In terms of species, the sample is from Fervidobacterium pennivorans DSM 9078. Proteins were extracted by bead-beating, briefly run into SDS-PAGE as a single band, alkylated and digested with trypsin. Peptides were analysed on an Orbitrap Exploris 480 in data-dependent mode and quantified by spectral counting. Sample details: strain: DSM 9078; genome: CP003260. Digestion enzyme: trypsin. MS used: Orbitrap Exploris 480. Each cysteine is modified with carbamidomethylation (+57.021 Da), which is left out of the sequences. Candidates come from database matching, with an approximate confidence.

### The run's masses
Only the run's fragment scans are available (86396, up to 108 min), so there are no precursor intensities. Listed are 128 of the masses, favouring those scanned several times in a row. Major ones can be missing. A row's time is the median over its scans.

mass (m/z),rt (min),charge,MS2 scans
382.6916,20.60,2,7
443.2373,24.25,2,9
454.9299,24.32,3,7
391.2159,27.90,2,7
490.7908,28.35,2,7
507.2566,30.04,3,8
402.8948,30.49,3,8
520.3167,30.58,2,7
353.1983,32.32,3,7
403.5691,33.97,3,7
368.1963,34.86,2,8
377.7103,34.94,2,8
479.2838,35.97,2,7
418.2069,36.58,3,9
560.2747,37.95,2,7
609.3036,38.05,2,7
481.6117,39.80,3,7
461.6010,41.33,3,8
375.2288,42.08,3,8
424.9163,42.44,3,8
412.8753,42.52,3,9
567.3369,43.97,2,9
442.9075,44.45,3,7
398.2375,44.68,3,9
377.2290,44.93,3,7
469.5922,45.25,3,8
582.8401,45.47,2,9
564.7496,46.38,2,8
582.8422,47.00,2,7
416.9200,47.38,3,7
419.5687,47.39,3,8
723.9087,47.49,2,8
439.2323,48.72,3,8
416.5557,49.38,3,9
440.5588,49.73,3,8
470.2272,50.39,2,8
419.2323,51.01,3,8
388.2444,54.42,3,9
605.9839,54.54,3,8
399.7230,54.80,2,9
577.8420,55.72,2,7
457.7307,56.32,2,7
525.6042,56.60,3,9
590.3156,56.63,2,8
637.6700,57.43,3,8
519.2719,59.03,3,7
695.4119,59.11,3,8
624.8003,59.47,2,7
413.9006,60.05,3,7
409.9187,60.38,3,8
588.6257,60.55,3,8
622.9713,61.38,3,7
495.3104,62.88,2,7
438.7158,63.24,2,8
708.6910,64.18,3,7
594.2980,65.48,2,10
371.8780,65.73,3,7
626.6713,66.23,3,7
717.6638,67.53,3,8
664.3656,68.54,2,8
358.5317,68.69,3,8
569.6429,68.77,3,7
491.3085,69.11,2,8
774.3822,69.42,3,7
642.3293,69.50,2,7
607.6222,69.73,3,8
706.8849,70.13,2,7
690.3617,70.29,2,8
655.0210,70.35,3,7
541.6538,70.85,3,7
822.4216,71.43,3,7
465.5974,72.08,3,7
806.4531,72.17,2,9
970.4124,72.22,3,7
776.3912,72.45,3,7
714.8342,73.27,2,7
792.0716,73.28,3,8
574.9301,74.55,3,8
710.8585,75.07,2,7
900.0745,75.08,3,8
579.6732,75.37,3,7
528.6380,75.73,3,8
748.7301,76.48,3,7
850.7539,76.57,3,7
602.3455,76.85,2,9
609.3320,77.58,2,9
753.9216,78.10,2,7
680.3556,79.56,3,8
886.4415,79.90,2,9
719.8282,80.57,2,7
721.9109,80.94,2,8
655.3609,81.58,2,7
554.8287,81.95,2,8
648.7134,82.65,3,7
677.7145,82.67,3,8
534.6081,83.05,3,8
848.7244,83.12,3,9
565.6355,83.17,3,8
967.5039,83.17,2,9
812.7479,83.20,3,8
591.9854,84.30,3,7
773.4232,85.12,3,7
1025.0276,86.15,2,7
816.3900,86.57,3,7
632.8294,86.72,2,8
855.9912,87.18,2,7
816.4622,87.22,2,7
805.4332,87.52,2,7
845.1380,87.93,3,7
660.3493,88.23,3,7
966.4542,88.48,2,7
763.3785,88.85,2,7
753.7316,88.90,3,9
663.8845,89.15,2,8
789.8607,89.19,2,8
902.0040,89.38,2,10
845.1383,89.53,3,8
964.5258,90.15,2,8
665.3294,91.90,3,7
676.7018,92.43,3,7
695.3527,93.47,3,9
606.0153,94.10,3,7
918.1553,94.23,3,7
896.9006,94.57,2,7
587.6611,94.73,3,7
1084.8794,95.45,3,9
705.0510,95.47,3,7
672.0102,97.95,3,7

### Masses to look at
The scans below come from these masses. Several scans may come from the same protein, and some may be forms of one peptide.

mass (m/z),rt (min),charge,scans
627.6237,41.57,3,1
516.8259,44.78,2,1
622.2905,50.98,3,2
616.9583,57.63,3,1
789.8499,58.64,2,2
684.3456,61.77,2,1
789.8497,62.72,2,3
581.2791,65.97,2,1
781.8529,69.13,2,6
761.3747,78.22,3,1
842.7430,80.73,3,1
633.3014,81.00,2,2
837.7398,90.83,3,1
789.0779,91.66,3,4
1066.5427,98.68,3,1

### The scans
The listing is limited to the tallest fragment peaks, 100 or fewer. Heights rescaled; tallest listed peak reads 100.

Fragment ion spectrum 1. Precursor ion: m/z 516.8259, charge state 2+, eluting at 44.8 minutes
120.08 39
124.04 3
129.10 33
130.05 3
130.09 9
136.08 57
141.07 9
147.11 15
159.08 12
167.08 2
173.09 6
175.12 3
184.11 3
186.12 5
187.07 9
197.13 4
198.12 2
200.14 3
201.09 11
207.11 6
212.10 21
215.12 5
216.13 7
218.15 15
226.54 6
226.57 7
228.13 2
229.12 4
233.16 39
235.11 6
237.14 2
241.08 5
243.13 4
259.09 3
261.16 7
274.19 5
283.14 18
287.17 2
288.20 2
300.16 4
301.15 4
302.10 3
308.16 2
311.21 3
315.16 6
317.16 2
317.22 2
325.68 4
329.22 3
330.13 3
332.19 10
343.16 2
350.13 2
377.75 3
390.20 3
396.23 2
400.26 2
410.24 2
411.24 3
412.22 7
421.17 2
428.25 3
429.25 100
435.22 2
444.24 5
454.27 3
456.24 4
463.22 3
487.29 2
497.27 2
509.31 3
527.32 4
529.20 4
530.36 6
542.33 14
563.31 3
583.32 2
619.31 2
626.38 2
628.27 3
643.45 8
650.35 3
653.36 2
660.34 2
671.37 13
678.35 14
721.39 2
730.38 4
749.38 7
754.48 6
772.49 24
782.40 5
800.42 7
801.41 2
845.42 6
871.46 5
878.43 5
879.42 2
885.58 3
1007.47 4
Labelled peaks:
120.08 imm F
129.10 y(1)-H2O
130.09 y(1)-NH3
147.11 y(1)
233.16 a(2)
261.16 b(2)
300.16 internal-EIG
377.75 y(7)-H2O 2+
390.20 b(3)
428.25 internal-EIGK
530.36 y(5)
643.45 y(6)
671.37 b(6)-NH3
754.48 y(7)-H2O
772.49 y(7)
885.58 y(8)
Candidate sequences:
#1 FIEIGKVVK (confidence 98%)
Likely co-fragmented peptide: SKLDAYAEEIPNAK (3+), giving b(2) 216.13, y(2) 218.15, b(3) 329.22, y(3) 332.19, y(4) 429.25, b(4) 444.24, y(5) 542.33, b(6) 678.35, b(7) 749.38, y(7) 800.42, y(8) 871.46, b(8) 878.43, b(9) 1007.47

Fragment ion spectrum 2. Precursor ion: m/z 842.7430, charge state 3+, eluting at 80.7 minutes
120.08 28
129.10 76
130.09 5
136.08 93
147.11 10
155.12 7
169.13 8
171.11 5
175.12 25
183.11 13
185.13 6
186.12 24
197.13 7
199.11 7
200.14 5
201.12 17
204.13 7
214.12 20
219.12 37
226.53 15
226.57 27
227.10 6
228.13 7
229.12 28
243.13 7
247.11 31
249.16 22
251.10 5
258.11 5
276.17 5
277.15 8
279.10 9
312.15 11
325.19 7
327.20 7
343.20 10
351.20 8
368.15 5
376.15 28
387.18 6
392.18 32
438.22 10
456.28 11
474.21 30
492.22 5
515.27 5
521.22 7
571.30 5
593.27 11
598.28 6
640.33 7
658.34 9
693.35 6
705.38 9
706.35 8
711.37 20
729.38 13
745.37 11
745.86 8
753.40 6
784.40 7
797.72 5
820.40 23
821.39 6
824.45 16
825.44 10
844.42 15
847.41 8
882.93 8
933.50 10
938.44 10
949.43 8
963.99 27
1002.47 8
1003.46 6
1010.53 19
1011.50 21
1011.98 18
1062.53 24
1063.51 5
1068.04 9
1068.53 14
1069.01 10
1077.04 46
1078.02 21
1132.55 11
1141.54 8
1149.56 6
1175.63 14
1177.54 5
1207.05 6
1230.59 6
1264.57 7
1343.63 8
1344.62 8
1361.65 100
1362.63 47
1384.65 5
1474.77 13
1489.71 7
Labelled peaks:
120.08 imm F
136.08 imm Y
175.12 y(1)
201.12 a(2)
229.12 b(2)
392.18 b(3)
474.21 y(3)-H2O
492.22 y(3)
521.22 internal-DYIE
593.27 y(4)
706.35 y(5)
745.37 y(12) 2+
820.40 y(6)
847.41 y(14) 2+
882.93 y(15) 2+
938.44 y(16)-NH3 2+
949.43 y(7)
1002.47 y(17)-H2O 2+
1011.50 y(17) 2+
1062.53 y(8)
1068.04 y(18) 2+
1149.56 y(19) 2+
1177.54 y(9)
1207.05 y(20) 2+
1264.57 y(10)
1343.63 y(11)-H2O
1344.62 y(11)-NH3
1361.65 y(11)
1489.71 y(12)
Candidate sequences:
#1 IDYIEQAGFKPSDLENITW(ox)DR (confidence 75%)
#2 other (confidence 25%)

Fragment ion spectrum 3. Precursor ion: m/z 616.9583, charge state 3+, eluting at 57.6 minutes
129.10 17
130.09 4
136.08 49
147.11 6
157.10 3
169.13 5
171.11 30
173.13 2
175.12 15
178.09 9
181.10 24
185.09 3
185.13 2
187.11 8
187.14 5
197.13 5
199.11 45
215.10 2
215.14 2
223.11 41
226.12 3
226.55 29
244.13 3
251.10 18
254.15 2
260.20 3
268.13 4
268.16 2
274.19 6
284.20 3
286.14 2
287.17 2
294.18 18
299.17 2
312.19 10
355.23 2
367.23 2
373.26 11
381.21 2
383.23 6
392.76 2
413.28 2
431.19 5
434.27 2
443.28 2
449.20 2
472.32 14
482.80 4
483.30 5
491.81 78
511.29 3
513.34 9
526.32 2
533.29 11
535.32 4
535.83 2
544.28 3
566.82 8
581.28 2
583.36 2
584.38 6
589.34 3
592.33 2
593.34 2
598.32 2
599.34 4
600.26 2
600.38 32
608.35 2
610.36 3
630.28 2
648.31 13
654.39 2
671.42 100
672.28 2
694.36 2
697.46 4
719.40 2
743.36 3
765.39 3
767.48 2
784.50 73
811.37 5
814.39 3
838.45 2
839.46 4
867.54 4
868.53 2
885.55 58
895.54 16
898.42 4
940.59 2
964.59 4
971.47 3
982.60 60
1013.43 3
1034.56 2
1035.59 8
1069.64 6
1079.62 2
Labelled peaks:
136.08 imm Y
175.12 y(1)
287.17 b(3)
533.29 y(5)
581.28 b(5)
648.31 y(6)
694.36 b(6)
765.39 b(7)
811.37 y(7)
898.42 y(8)
1013.43 y(9)
Candidate sequences:
#1 TGKYMIAADSYDGGLMR (confidence 90%)
Likely co-fragmented peptide: YSPTIAQVVVR (2+), giving b(2) 251.10, y(2) 274.19, y(3) 373.26, b(4) 449.20, y(4) 472.32, y(5) 600.38, y(6) 671.42, y(7) 784.50, y(8) 885.55, y(9) 982.60, y(10) 1069.64

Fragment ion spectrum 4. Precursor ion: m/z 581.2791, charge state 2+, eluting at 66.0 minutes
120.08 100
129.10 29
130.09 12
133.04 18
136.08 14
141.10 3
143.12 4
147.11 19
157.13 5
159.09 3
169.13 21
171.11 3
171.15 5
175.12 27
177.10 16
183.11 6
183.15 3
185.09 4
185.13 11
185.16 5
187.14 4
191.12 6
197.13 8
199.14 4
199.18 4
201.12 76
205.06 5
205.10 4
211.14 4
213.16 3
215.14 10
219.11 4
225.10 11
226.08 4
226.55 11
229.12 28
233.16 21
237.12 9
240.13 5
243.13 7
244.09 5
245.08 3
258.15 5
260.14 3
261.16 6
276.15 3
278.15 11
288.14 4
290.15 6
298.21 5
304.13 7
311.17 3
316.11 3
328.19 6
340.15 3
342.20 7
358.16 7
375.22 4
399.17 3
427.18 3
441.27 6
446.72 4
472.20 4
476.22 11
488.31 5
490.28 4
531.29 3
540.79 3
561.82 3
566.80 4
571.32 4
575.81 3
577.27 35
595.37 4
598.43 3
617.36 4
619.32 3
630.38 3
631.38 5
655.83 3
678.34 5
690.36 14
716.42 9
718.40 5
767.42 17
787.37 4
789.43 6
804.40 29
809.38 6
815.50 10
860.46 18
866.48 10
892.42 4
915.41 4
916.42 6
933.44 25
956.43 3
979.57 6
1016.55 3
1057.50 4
Labelled peaks:
159.09 imm W
175.12 y(1)
201.12 a(2)
229.12 b(2)
290.15 y(2)
340.15 b(3)-H2O
358.16 b(3)
472.20 b(4)
476.22 y(3)
577.27 y(4)
690.36 y(5)
787.37 y(6)-NH3
804.40 y(6)
916.42 y(7)-NH3
933.44 y(7)
Candidate sequences:
#1 DLENITWDR (confidence 99%)

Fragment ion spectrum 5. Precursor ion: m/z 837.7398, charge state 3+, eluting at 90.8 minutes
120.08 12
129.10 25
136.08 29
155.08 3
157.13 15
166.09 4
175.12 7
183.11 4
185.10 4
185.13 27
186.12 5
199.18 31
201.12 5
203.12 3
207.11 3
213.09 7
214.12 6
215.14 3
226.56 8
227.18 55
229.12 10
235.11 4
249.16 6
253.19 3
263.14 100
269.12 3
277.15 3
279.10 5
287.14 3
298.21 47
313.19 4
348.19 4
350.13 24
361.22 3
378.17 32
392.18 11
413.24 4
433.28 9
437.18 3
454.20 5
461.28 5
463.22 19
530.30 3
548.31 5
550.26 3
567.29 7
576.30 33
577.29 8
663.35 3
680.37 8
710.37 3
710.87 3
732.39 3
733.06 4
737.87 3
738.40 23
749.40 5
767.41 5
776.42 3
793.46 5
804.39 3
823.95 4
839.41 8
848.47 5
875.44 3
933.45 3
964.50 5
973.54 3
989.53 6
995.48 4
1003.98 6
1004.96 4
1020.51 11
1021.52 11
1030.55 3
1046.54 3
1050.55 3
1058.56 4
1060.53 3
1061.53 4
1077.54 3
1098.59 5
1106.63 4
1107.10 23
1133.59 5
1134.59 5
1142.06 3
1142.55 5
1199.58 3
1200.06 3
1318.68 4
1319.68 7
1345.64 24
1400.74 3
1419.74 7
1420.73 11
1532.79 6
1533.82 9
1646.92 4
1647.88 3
Against scan 4, this peptide measures about 1349.65 Da heavier. Shared peaks include that scan's y(1), y(6) and y(7).
Labelled peaks:
120.08 imm F
136.08 imm Y
175.12 y(1)
201.12 a(2)
229.12 b(2)
392.18 b(3)
804.39 y(6)
839.41 y(14) 2+
933.45 y(7)
995.48 y(17)-NH3 2+
1003.98 y(17) 2+
1046.54 y(8)
1060.53 y(18) 2+
1142.06 y(19) 2+
1142.55 y(19) 2+ isotope
1199.58 y(20) 2+
1345.64 y(11)
Candidate sequences:
#1 IDYIEQ(deam)AGFKPSDLENITWDR (confidence 80%)
#2 other (confidence 20%)

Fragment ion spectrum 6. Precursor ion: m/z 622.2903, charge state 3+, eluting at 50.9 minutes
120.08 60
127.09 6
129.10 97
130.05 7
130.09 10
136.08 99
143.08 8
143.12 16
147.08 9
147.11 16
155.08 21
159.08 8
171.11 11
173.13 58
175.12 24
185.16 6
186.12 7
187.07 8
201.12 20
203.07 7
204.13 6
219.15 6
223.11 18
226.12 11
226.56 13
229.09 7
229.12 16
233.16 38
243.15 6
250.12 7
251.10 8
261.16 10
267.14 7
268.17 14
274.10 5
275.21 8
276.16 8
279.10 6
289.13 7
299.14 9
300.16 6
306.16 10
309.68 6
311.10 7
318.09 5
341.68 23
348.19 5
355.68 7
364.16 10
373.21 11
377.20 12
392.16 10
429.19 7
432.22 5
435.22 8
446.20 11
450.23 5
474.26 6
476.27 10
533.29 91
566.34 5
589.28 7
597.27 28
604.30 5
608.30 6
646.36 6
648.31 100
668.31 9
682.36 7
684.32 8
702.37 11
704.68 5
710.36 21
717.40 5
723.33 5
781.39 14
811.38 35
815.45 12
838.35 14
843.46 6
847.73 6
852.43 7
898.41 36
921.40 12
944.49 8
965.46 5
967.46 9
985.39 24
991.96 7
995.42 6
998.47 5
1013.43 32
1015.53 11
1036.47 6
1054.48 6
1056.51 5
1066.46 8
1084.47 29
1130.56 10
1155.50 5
Against scan 3, the neutral mass is about 16.00 Da heavier. Shared peaks include scan 3's y(1), y(5), y(6), y(7), y(8) and y(9). Moved by the same mass: scan 3's b(5) to 597.27, b(6) to 710.36, b(7) to 781.39.
Labelled peaks:
136.08 imm Y
143.08 internal-AA
143.12 internal-GL-CO
159.08 b(2)
171.11 internal-GL
175.12 y(1)
186.12 internal-GK
187.07 internal-AD
203.07 internal-DS
223.11 internal-SY-CO
251.10 internal-SY
274.10 internal-ADS
279.10 internal-YD
289.13 y(2)-NH3
299.14 b(5) 2+
306.16 y(2)
311.10 internal-YM(ox)
355.68 b(6) 2+
432.22 b(4)-H2O
450.23 b(4)
476.27 y(4)
533.29 y(5)
597.27 b(5)
646.36 b(6)-CH4SO
648.31 y(6)
682.36 a(6)
710.36 b(6)
717.40 b(7)-CH4SO
781.39 b(7)
811.38 y(7)
852.43 b(8)
898.41 y(8)
967.46 b(9)
995.42 y(9)-H2O
1013.43 y(9)
1036.47 b(10)-H2O
1054.48 b(10)
1066.46 y(10)-H2O
1084.47 y(10)
1155.50 y(11)
Candidate sequences:
#1 TGKYM(ox)IAADSYDGGLMR (confidence 99%)
Likely co-fragmented peptide: IDAEIIDTPEK (2+), giving y(1) 147.11, b(2) 229.12, y(2) 276.16, b(3) 300.16, y(3) 373.21, b(4) 429.19, y(4) 474.26, y(5) 589.28, y(6) 702.37, y(7) 815.45, y(8) 944.49, y(9) 1015.53, y(10) 1130.56

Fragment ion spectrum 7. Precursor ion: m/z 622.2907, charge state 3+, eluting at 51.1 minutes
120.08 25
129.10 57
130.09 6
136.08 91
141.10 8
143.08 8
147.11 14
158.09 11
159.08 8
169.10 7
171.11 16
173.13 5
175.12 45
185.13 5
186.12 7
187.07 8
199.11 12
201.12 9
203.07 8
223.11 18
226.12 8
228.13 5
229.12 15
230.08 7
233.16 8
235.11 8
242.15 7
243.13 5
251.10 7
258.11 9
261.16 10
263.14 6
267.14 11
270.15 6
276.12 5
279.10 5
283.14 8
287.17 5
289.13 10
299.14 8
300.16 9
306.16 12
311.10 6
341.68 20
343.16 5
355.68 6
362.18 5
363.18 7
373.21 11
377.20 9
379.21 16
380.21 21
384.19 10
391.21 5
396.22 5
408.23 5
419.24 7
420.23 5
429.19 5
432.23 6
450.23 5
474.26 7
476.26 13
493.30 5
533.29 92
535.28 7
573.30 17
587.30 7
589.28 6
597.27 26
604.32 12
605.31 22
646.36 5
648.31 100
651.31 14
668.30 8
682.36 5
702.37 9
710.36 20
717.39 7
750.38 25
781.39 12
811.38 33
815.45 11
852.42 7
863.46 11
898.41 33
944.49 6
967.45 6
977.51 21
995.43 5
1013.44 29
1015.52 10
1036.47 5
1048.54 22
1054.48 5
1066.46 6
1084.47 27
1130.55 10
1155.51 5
Same precursor as scan 6 and at about the same time. Recurring here: that scan's y(4), y(5), y(6), y(7), y(8), y(9), y(10) and y(11).
Labelled peaks:
136.08 imm Y
143.08 internal-AA
158.09 y(1)-NH3
159.08 b(2)
171.11 internal-GL
175.12 y(1)
185.13 internal-IA
186.12 internal-GK
187.07 internal-AD
203.07 internal-DS
223.11 internal-SY-CO
228.13 internal-GGL
230.08 internal-DGG
251.10 internal-SY
258.11 internal-AAD
270.15 b(3)-NH3
279.10 internal-YD
287.17 b(3)
289.13 y(2)-NH3
299.14 b(5) 2+
306.16 y(2)
311.10 internal-YM(ox)
343.16 internal-DGGL
355.68 b(6) 2+
419.24 y(3)
432.23 b(4)-H2O
450.23 b(4)
476.26 y(4)
533.29 y(5)
597.27 b(5)
646.36 b(6)-CH4SO
648.31 y(6)
682.36 a(6)
710.36 b(6)
717.39 b(7)-CH4SO
781.39 b(7)
811.38 y(7)
852.42 b(8)
898.41 y(8)
967.45 b(9)
995.43 y(9)-H2O
1013.44 y(9)
1036.47 b(10)-H2O
1054.48 b(10)
1066.46 y(10)-H2O
1084.47 y(10)
1155.51 y(11)
Candidate sequences:
#1 TGKYM(ox)IAADSYDGGLMR (confidence 99%)
Likely co-fragmented peptide: IDAEIIDTPEK (2+), giving y(1) 147.11, b(2) 229.12, b(3) 300.16, y(3) 373.21, y(5) 589.28, y(6) 702.37, y(7) 815.45, y(8) 944.49, y(9) 1015.52, y(10) 1130.55

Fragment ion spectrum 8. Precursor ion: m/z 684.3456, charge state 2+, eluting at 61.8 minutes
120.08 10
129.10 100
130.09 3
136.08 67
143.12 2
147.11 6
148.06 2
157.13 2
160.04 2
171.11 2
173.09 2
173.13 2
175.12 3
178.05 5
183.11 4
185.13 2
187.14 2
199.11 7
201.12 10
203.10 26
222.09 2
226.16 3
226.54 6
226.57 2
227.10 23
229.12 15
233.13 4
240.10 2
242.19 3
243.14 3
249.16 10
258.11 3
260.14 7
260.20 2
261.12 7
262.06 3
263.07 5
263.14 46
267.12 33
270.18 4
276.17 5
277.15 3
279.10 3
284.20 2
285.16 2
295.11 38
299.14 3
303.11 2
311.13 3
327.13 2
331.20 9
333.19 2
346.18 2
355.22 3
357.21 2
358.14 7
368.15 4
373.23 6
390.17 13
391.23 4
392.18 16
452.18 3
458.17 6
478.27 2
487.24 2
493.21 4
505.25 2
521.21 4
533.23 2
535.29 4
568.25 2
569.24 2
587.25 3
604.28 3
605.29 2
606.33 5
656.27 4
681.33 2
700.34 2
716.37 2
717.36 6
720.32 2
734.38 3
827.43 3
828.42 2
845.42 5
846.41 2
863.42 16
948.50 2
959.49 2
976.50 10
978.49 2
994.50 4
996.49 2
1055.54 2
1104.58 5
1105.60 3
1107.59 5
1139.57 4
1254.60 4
Labelled peaks:
120.08 imm F
136.08 imm Y
201.12 a(2)
203.10 y(2)
229.12 b(2)
331.20 y(3)
333.19 internal-GFK
392.18 b(3)
478.27 y(4)
535.29 y(5)
606.33 y(6)
716.37 y(7)-H2O
717.36 y(7)-NH3
734.38 y(7)
845.42 y(8)-H2O
846.41 y(8)-NH3
863.42 y(8)
959.49 y(9)-NH3
976.50 y(9)
1139.57 y(10)
1254.60 y(11)
Candidate sequences:
#1 IDYIEQAGFKPS (confidence 99%)

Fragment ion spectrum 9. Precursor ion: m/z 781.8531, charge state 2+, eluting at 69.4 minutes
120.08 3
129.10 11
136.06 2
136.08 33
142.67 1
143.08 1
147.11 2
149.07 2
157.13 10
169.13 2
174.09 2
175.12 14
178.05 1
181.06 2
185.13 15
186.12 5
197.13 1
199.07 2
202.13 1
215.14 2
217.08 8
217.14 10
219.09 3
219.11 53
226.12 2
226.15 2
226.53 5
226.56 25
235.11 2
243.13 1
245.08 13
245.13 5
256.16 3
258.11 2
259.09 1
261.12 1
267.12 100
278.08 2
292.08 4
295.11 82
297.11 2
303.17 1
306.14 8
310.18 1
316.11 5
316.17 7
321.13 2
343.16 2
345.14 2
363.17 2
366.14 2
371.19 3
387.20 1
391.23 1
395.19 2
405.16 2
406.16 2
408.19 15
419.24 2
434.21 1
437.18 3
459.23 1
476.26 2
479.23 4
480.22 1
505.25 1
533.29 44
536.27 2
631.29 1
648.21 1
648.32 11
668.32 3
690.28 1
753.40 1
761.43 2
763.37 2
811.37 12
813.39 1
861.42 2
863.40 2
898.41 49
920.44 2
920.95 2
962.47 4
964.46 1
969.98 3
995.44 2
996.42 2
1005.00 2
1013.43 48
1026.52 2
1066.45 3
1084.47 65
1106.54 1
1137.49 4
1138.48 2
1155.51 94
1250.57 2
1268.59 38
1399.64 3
Compared with scan 3, the neutral mass is about 286.16 Da lighter. The peaks in common include scan 3's y(1), y(5), y(6), y(7), y(8) and y(9). Shifted by that mass: scan 3's b(5) to 295.11 (b(2) here), b(6) to 408.19 (b(3) here), b(7) to 479.23 (b(4) here).
Labelled peaks:
136.08 imm Y
143.08 internal-AA
157.13 internal-IA-CO
175.12 y(1)
185.13 internal-IA
217.14 internal-MI-CO
245.13 internal-MI
256.16 internal-IAA
258.11 internal-AAD
267.12 a(2)
295.11 b(2)
316.17 internal-MIA
343.16 internal-DGGL
345.14 internal-AADS
371.19 internal-IAAD
408.19 b(3)
419.24 y(3)
476.26 y(4)
479.23 b(4)
533.29 y(5)
631.29 y(6)-NH3
648.32 y(6)
811.37 y(7)
898.41 y(8)
1013.43 y(9)
1066.45 y(10)-H2O
1084.47 y(10)
1137.49 y(11)-H2O
1138.48 y(11)-NH3
1155.51 y(11)
1268.59 y(12)
1399.64 y(13)
Candidate sequences:
#1 YMIAADSYDGGLMR (confidence 99%)

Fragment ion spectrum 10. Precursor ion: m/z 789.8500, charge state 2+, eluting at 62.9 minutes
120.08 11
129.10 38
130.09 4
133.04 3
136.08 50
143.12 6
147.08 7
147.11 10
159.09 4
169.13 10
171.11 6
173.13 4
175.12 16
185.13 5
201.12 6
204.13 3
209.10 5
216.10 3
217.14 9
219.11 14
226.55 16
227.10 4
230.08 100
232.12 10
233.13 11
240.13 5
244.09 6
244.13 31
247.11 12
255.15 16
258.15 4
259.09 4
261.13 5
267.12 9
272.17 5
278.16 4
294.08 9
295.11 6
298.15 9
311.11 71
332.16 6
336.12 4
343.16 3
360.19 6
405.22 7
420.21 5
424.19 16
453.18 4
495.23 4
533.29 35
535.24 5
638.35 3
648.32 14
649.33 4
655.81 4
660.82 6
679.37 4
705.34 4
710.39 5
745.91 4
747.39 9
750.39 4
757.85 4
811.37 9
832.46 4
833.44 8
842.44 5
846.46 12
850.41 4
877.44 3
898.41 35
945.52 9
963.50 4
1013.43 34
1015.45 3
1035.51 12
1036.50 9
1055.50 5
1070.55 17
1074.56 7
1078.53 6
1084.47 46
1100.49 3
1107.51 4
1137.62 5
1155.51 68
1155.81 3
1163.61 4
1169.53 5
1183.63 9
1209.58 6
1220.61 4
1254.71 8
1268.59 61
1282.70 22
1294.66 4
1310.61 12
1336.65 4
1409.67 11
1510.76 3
Against scan 9, the neutral mass is about 15.99 Da heavier. The peaks in common include that scan's y(1), y(5), y(7), y(8), y(9), y(10), y(11) and y(12). Shifted by that mass: that scan's b(2) to 311.11, b(3) to 424.19, b(4) to 495.23.
Labelled peaks:
136.08 imm Y
175.12 y(1)
247.11 b(2)-CH4SO
311.11 b(2)
332.16 internal-M(ox)IA
336.12 internal-YDG
343.16 internal-DGGL
424.19 b(3)
495.23 b(4)
533.29 y(5)
757.85 precursor-CH4SO 2+
811.37 y(7)
898.41 y(8)
1013.43 y(9)
1084.47 y(10)
1155.51 y(11)
1268.59 y(12)
Candidate sequences:
#1 YM(ox)IAADSYDGGLMR (confidence 99%)

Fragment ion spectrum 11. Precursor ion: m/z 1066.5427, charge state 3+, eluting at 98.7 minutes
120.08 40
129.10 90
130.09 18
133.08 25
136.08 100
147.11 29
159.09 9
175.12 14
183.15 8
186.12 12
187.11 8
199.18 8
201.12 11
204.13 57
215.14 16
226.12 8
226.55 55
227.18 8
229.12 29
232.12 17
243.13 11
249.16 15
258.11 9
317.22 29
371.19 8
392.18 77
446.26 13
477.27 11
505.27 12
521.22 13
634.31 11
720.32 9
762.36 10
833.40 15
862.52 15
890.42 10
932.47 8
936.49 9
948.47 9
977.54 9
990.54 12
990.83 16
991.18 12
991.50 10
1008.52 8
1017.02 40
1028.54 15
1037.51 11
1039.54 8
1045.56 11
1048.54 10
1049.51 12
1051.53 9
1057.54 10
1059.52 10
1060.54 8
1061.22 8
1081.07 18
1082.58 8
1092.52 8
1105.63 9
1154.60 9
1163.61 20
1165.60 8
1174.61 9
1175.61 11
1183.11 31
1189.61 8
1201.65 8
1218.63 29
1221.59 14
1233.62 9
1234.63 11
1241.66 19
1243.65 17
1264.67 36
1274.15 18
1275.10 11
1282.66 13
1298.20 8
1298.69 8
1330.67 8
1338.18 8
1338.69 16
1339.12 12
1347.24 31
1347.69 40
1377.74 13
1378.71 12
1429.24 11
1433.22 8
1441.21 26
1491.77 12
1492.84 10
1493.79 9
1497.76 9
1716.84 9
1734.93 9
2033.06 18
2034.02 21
Labelled peaks:
120.08 imm F
129.10 y(1)-H2O
130.09 y(1)-NH3
136.08 imm Y
147.11 y(1)
159.09 imm W
186.12 y(2)-H2O
187.11 y(2)-NH3
201.12 a(2)
204.13 y(2)
215.14 internal-IT
229.12 b(2)
243.13 internal-IE
258.11 internal-EQ
317.22 y(3)
371.19 internal-IEQ
392.18 b(3)
446.26 y(4)
477.27 a(4)
505.27 b(4)
521.22 internal-DYIE
634.31 b(5)
762.36 b(6)
833.40 b(7)
862.52 y(7)
890.42 b(8)
977.54 y(8)
1017.02 y(17) 2+
1060.54 precursor-H2O 3+
1081.07 y(18) 2+
1154.60 y(19) 2+
1163.61 y(9)
1183.11 y(20) 2+
1218.63 y(21) 2+
1264.67 y(10)
1274.15 y(22)-NH3 2+
1282.66 y(22) 2+
1338.18 y(23)-H2O 2+
1338.69 y(23)-H2O 2+ isotope
1377.74 y(11)
1441.21 b(24) 2+
Candidate sequences:
#1 IDYIEQAGFKPSDLENITWDRFIEIGK (confidence 99%)

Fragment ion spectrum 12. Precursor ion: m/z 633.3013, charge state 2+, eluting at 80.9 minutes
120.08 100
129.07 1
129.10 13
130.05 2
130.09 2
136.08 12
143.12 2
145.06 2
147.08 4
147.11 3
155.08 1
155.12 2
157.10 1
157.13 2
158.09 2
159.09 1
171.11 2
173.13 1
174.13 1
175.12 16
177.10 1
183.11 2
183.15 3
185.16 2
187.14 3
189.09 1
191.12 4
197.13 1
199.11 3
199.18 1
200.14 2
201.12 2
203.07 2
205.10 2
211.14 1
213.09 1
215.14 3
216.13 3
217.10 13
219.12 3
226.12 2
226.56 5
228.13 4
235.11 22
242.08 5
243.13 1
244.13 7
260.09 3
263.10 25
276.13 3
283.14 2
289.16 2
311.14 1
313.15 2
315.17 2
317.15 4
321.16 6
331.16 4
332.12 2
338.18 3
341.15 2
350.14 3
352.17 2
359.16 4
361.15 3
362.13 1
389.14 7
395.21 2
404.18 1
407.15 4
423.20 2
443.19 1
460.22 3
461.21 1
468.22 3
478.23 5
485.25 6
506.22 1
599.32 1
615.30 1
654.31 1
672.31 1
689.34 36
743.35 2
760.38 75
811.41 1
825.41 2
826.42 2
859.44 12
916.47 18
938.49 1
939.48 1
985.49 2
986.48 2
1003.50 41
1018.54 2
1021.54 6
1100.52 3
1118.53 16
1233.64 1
Labelled peaks:
120.08 imm F
129.07 internal-AG
129.10 internal-GV-CO
136.08 imm Y
143.12 internal-VA-CO
145.06 internal-SG
157.10 internal-GV
158.09 y(1)-NH3
171.11 internal-VA
175.12 y(1)
177.10 internal-GF-CO
203.07 internal-DS
205.10 internal-GF
226.12 internal-SGV-H2O
228.13 internal-GVA
235.11 a(2)
242.08 internal-DSG-H2O
244.13 internal-SGV
260.09 internal-DSG
263.10 b(2)
276.13 internal-AGF
283.14 internal-FY-CO
311.14 internal-FY
315.17 internal-SGVA
321.16 y(2)-NH3
332.12 b(3)-H2O
338.18 y(2)
350.14 b(3)
352.17 internal-GFF
359.16 internal-DSGV
389.14 b(4)-H2O
407.15 b(4)
423.20 internal-AGFF
468.22 y(3)-NH3
478.23 a(5)
485.25 y(3)
506.22 b(5)
672.31 y(5)-NH3
689.34 y(5)
743.35 y(6)-NH3
760.38 y(6)
859.44 y(7)
916.47 y(8)
985.49 y(9)-H2O
1003.50 y(9)
1100.52 y(10)-H2O
1118.53 y(10)
Candidate sequences:
#1 FDSGVAGFFYR (confidence 99%)

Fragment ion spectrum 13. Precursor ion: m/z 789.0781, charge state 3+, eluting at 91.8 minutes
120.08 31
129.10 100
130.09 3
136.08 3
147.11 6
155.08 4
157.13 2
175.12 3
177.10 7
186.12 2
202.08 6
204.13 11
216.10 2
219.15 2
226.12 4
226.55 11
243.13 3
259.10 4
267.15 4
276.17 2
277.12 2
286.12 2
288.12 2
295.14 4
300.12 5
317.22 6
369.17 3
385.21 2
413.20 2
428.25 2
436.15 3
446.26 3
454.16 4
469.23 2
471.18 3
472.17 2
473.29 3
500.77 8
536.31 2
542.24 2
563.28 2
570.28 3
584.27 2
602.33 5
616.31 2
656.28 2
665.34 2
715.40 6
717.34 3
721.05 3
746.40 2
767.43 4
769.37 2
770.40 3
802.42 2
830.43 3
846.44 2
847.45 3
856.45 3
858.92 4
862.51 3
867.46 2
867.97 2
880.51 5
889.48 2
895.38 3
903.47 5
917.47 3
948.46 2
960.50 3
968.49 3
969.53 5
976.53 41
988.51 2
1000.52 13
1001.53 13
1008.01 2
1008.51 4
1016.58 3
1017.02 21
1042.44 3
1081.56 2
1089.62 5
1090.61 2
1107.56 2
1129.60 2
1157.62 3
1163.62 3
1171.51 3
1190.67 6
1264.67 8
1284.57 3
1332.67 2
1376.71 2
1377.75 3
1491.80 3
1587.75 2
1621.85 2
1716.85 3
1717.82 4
Compared with scan 11, this peptide measures about 832.39 Da lighter. Recurring here: scan 11's y(2), y(3), y(4), y(7), y(9), y(10), y(11) and y(17) 2+.
Labelled peaks:
120.08 imm F
129.10 y(1)-H2O
130.09 y(1)-NH3
147.11 y(1)
177.10 a(2)
186.12 y(2)-H2O
204.13 y(2)
300.12 internal-PSD
317.22 y(3)
413.20 internal-PSDL
428.25 y(4)-H2O
446.26 y(4)
542.24 internal-PSDLE
721.05 y(18) 3+
746.40 y(12) 2+
802.42 y(13)-NH3 2+
862.51 y(7)
867.46 y(14) 2+
960.50 b(16) 2+
968.49 y(16) 2+
1008.01 y(17)-H2O 2+
1008.51 y(17)-NH3 2+
1017.02 y(17) 2+
1081.56 b(18) 2+
1163.62 y(9)
1264.67 y(10)
1377.75 y(11)
1491.80 y(12)
Candidate sequences:
#1 GFKPSDLENITWDRFIEIGK (confidence 99%)

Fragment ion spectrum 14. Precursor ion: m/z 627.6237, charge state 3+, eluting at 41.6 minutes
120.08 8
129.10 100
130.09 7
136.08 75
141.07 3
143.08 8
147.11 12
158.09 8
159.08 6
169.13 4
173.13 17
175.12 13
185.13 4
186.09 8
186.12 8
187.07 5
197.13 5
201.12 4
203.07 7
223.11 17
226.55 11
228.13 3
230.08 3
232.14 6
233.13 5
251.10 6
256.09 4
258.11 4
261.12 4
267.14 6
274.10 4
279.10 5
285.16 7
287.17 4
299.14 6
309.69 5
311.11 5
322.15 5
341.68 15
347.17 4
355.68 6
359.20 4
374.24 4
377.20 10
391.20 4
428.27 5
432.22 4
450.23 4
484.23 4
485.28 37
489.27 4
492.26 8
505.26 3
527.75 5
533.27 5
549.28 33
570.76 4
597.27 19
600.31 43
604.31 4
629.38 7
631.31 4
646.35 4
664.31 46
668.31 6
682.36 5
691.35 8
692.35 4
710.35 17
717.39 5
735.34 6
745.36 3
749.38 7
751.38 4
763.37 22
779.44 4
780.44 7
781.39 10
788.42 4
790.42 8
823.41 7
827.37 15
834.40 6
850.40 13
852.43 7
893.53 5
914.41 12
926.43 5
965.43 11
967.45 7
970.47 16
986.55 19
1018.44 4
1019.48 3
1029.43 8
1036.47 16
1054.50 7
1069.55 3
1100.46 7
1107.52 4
Compared with scan 7, the neutral mass is about 16.00 Da heavier. Recurring here: scan 7's b(5) 2+, b(6), b(6) 2+, b(7), b(8), b(9), b(10) and y(1). Shifted by that mass: scan 7's y(2) to 322.15, y(4) to 492.26, y(5) to 549.28, y(6) to 664.31, y(7) to 827.37.
Labelled peaks:
136.08 imm Y
141.07 b(2)-H2O
158.09 y(1)-NH3
159.08 b(2)
175.12 y(1)
228.13 internal-GGL
230.08 internal-DGG
256.09 internal-ADS-H2O
258.11 internal-AAD
274.10 internal-ADS
287.17 b(3)
299.14 b(5) 2+
322.15 y(2)
347.17 b(6)-NH3 2+
355.68 b(6) 2+
391.20 b(7) 2+
432.22 b(4)-H2O
450.23 b(4)
484.23 b(9) 2+
485.28 y(5)-CH4SO
492.26 y(4)
527.75 b(10) 2+
533.27 b(5)-CH4SO
549.28 y(5)
597.27 b(5)
600.31 y(6)-CH4SO
664.31 y(6)
682.36 a(6)
692.35 b(6)-H2O
710.35 b(6)
717.39 b(7)-CH4SO
763.37 b(7)-H2O
781.39 b(7)
827.37 y(7)
850.40 y(8)-CH4SO
852.43 b(8)
914.41 y(8)
965.43 y(9)-CH4SO
967.45 b(9)
1029.43 y(9)
1036.47 b(10)-H2O
1054.50 b(10)
1100.46 y(10)
Candidate sequences:
#1 TGKYM(ox)IAADSYDGGLM(ox)R (confidence 99%)

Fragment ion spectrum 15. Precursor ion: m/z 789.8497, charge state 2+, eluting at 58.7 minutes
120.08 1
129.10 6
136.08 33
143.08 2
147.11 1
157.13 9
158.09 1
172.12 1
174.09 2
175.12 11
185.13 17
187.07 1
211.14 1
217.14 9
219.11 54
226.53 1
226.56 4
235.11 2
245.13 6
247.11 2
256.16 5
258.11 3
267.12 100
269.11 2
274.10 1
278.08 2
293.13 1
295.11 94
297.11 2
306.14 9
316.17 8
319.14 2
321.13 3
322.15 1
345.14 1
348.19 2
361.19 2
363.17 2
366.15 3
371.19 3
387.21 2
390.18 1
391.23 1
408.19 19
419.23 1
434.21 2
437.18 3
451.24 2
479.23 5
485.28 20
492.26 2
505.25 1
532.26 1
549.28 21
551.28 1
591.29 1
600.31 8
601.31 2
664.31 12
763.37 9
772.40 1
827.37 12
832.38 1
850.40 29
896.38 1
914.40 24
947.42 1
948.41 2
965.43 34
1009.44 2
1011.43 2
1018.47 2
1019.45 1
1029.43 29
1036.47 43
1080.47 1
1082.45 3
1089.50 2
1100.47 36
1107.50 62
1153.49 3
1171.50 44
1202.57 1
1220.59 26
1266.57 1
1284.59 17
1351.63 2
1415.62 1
Relative to scan 9, the neutral mass is about 15.99 Da heavier. The peaks in common include that scan's b(2), b(3), b(4) and y(1). Shifted by that mass: that scan's y(4) to 492.26, y(5) to 549.28, y(6) to 664.31, y(7) to 827.37, y(8) to 914.40.
Labelled peaks:
136.08 imm Y
143.08 internal-AA
157.13 internal-IA-CO
158.09 y(1)-NH3
175.12 y(1)
185.13 internal-IA
187.07 internal-AD
217.14 internal-MI-CO
245.13 internal-MI
256.16 internal-IAA
258.11 internal-AAD
267.12 a(2)
274.10 internal-ADS
295.11 b(2)
316.17 internal-MIA
322.15 y(2)
345.14 internal-AADS
371.19 internal-IAAD
387.21 internal-MIAA
390.18 b(3)-H2O
408.19 b(3)
451.24 a(4)
479.23 b(4)
485.28 y(5)-CH4SO
492.26 y(4)
532.26 b(5)-H2O
549.28 y(5)
600.31 y(6)-CH4SO
664.31 y(6)
763.37 y(7)-CH4SO
827.37 y(7)
850.40 y(8)-CH4SO
914.40 y(8)
965.43 y(9)-CH4SO
1011.43 y(9)-H2O
1029.43 y(9)
1036.47 y(10)-CH4SO
1082.45 y(10)-H2O
1100.47 y(10)
1107.50 y(11)-CH4SO
1153.49 y(11)-H2O
1171.50 y(11)
1220.59 y(12)-CH4SO
1266.57 y(12)-H2O
1284.59 y(12)
1351.63 y(13)-CH4SO
1415.62 y(13)
Candidate sequences:
#1 YMIAADSYDGGLM(ox)R (confidence 99%)

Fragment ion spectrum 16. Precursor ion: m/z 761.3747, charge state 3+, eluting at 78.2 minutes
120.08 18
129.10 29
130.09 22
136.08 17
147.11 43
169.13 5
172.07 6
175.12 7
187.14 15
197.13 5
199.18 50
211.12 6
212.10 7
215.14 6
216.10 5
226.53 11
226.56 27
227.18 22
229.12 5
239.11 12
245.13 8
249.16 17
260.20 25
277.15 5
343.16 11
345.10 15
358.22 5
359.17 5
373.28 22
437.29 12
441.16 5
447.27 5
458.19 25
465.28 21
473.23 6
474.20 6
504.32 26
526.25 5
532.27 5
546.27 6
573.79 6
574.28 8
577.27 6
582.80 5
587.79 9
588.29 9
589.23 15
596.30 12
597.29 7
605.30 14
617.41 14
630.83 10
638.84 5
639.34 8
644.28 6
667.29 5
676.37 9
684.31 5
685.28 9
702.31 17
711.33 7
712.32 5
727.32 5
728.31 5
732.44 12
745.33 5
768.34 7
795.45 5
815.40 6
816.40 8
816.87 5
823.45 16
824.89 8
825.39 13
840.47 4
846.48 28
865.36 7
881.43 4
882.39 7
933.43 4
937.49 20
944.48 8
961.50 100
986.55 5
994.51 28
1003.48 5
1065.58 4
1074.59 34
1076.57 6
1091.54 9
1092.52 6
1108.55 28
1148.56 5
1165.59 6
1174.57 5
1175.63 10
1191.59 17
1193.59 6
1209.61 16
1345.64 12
Labelled peaks:
120.08 imm F
136.08 imm Y
175.12 y(1)
249.16 a(2)
277.15 b(2)
577.27 y(4)
605.30 b(5)
933.43 y(7)
937.49 b(8)
1003.48 y(17) 2+
1345.64 y(11)
Candidate sequences:
#1 YIEQAGFKPSDLENITWDR (confidence 45%)
#2 other (confidence 55%)

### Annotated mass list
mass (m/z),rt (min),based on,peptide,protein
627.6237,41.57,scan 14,TGKYM(ox)IAADSYDGGLM(ox)R,"ABC-type sugar transport system, periplasmic component (H9UCR1)"
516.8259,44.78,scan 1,FIEIGKVVK,"ABC-type sugar transport system, periplasmic component (H9UCR1)"
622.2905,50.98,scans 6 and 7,TGKYM(ox)IAADSYDGGLMR,"ABC-type sugar transport system, periplasmic component (H9UCR1)"
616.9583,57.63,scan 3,TGKYMIAADSYDGGLMR,"ABC-type sugar transport system, periplasmic component (H9UCR1)"
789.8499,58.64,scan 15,YMIAADSYDGGLM(ox)R,"ABC-type sugar transport system, periplasmic component (H9UCR1)"
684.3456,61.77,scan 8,IDYIEQAGFKPS,"ABC-type sugar transport system, periplasmic component (H9UCR1)"
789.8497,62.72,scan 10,YM(ox)IAADSYDGGLMR,"ABC-type sugar transport system, periplasmic component (H9UCR1)"
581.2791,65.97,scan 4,DLENITWDR,"ABC-type sugar transport system, periplasmic component (H9UCR1)"
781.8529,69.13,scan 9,YMIAADSYDGGLMR,"ABC-type sugar transport system, periplasmic component (H9UCR1)"
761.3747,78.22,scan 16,YIEQAGFKPSDLENITWDR (only a guess),"ABC-type sugar transport system, periplasmic component (H9UCR1), if the peptide is right"
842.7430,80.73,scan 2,IDYIEQAGFKPSDLENITW(ox)DR (uncertain),"ABC-type sugar transport system, periplasmic component (H9UCR1), if the peptide is right"
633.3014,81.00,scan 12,FDSGVAGFFYR,"ABC-type sugar transport system, periplasmic component (H9UCR1)"
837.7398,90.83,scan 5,IDYIEQ(deam)AGFKPSDLENITWDR (uncertain),"ABC-type sugar transport system, periplasmic component (H9UCR1), if the peptide is right"
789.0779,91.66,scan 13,GFKPSDLENITWDRFIEIGK,"ABC-type sugar transport system, periplasmic component (H9UCR1)"
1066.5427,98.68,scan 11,IDYIEQAGFKPSDLENITWDRFIEIGK,"ABC-type sugar transport system, periplasmic component (H9UCR1)"

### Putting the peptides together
- Scans 1, 3, 4, 6, 7, 8, 9, 10, 11, 12, 13, 14 and 15: 8 peptides of ABC-type sugar transport system, periplasmic component (Ferpe_1216, H9UCR1). These scans cover residues 136-176 and 179-195 of its 419 residues. Scans 2, 5 and 16 may belong here too.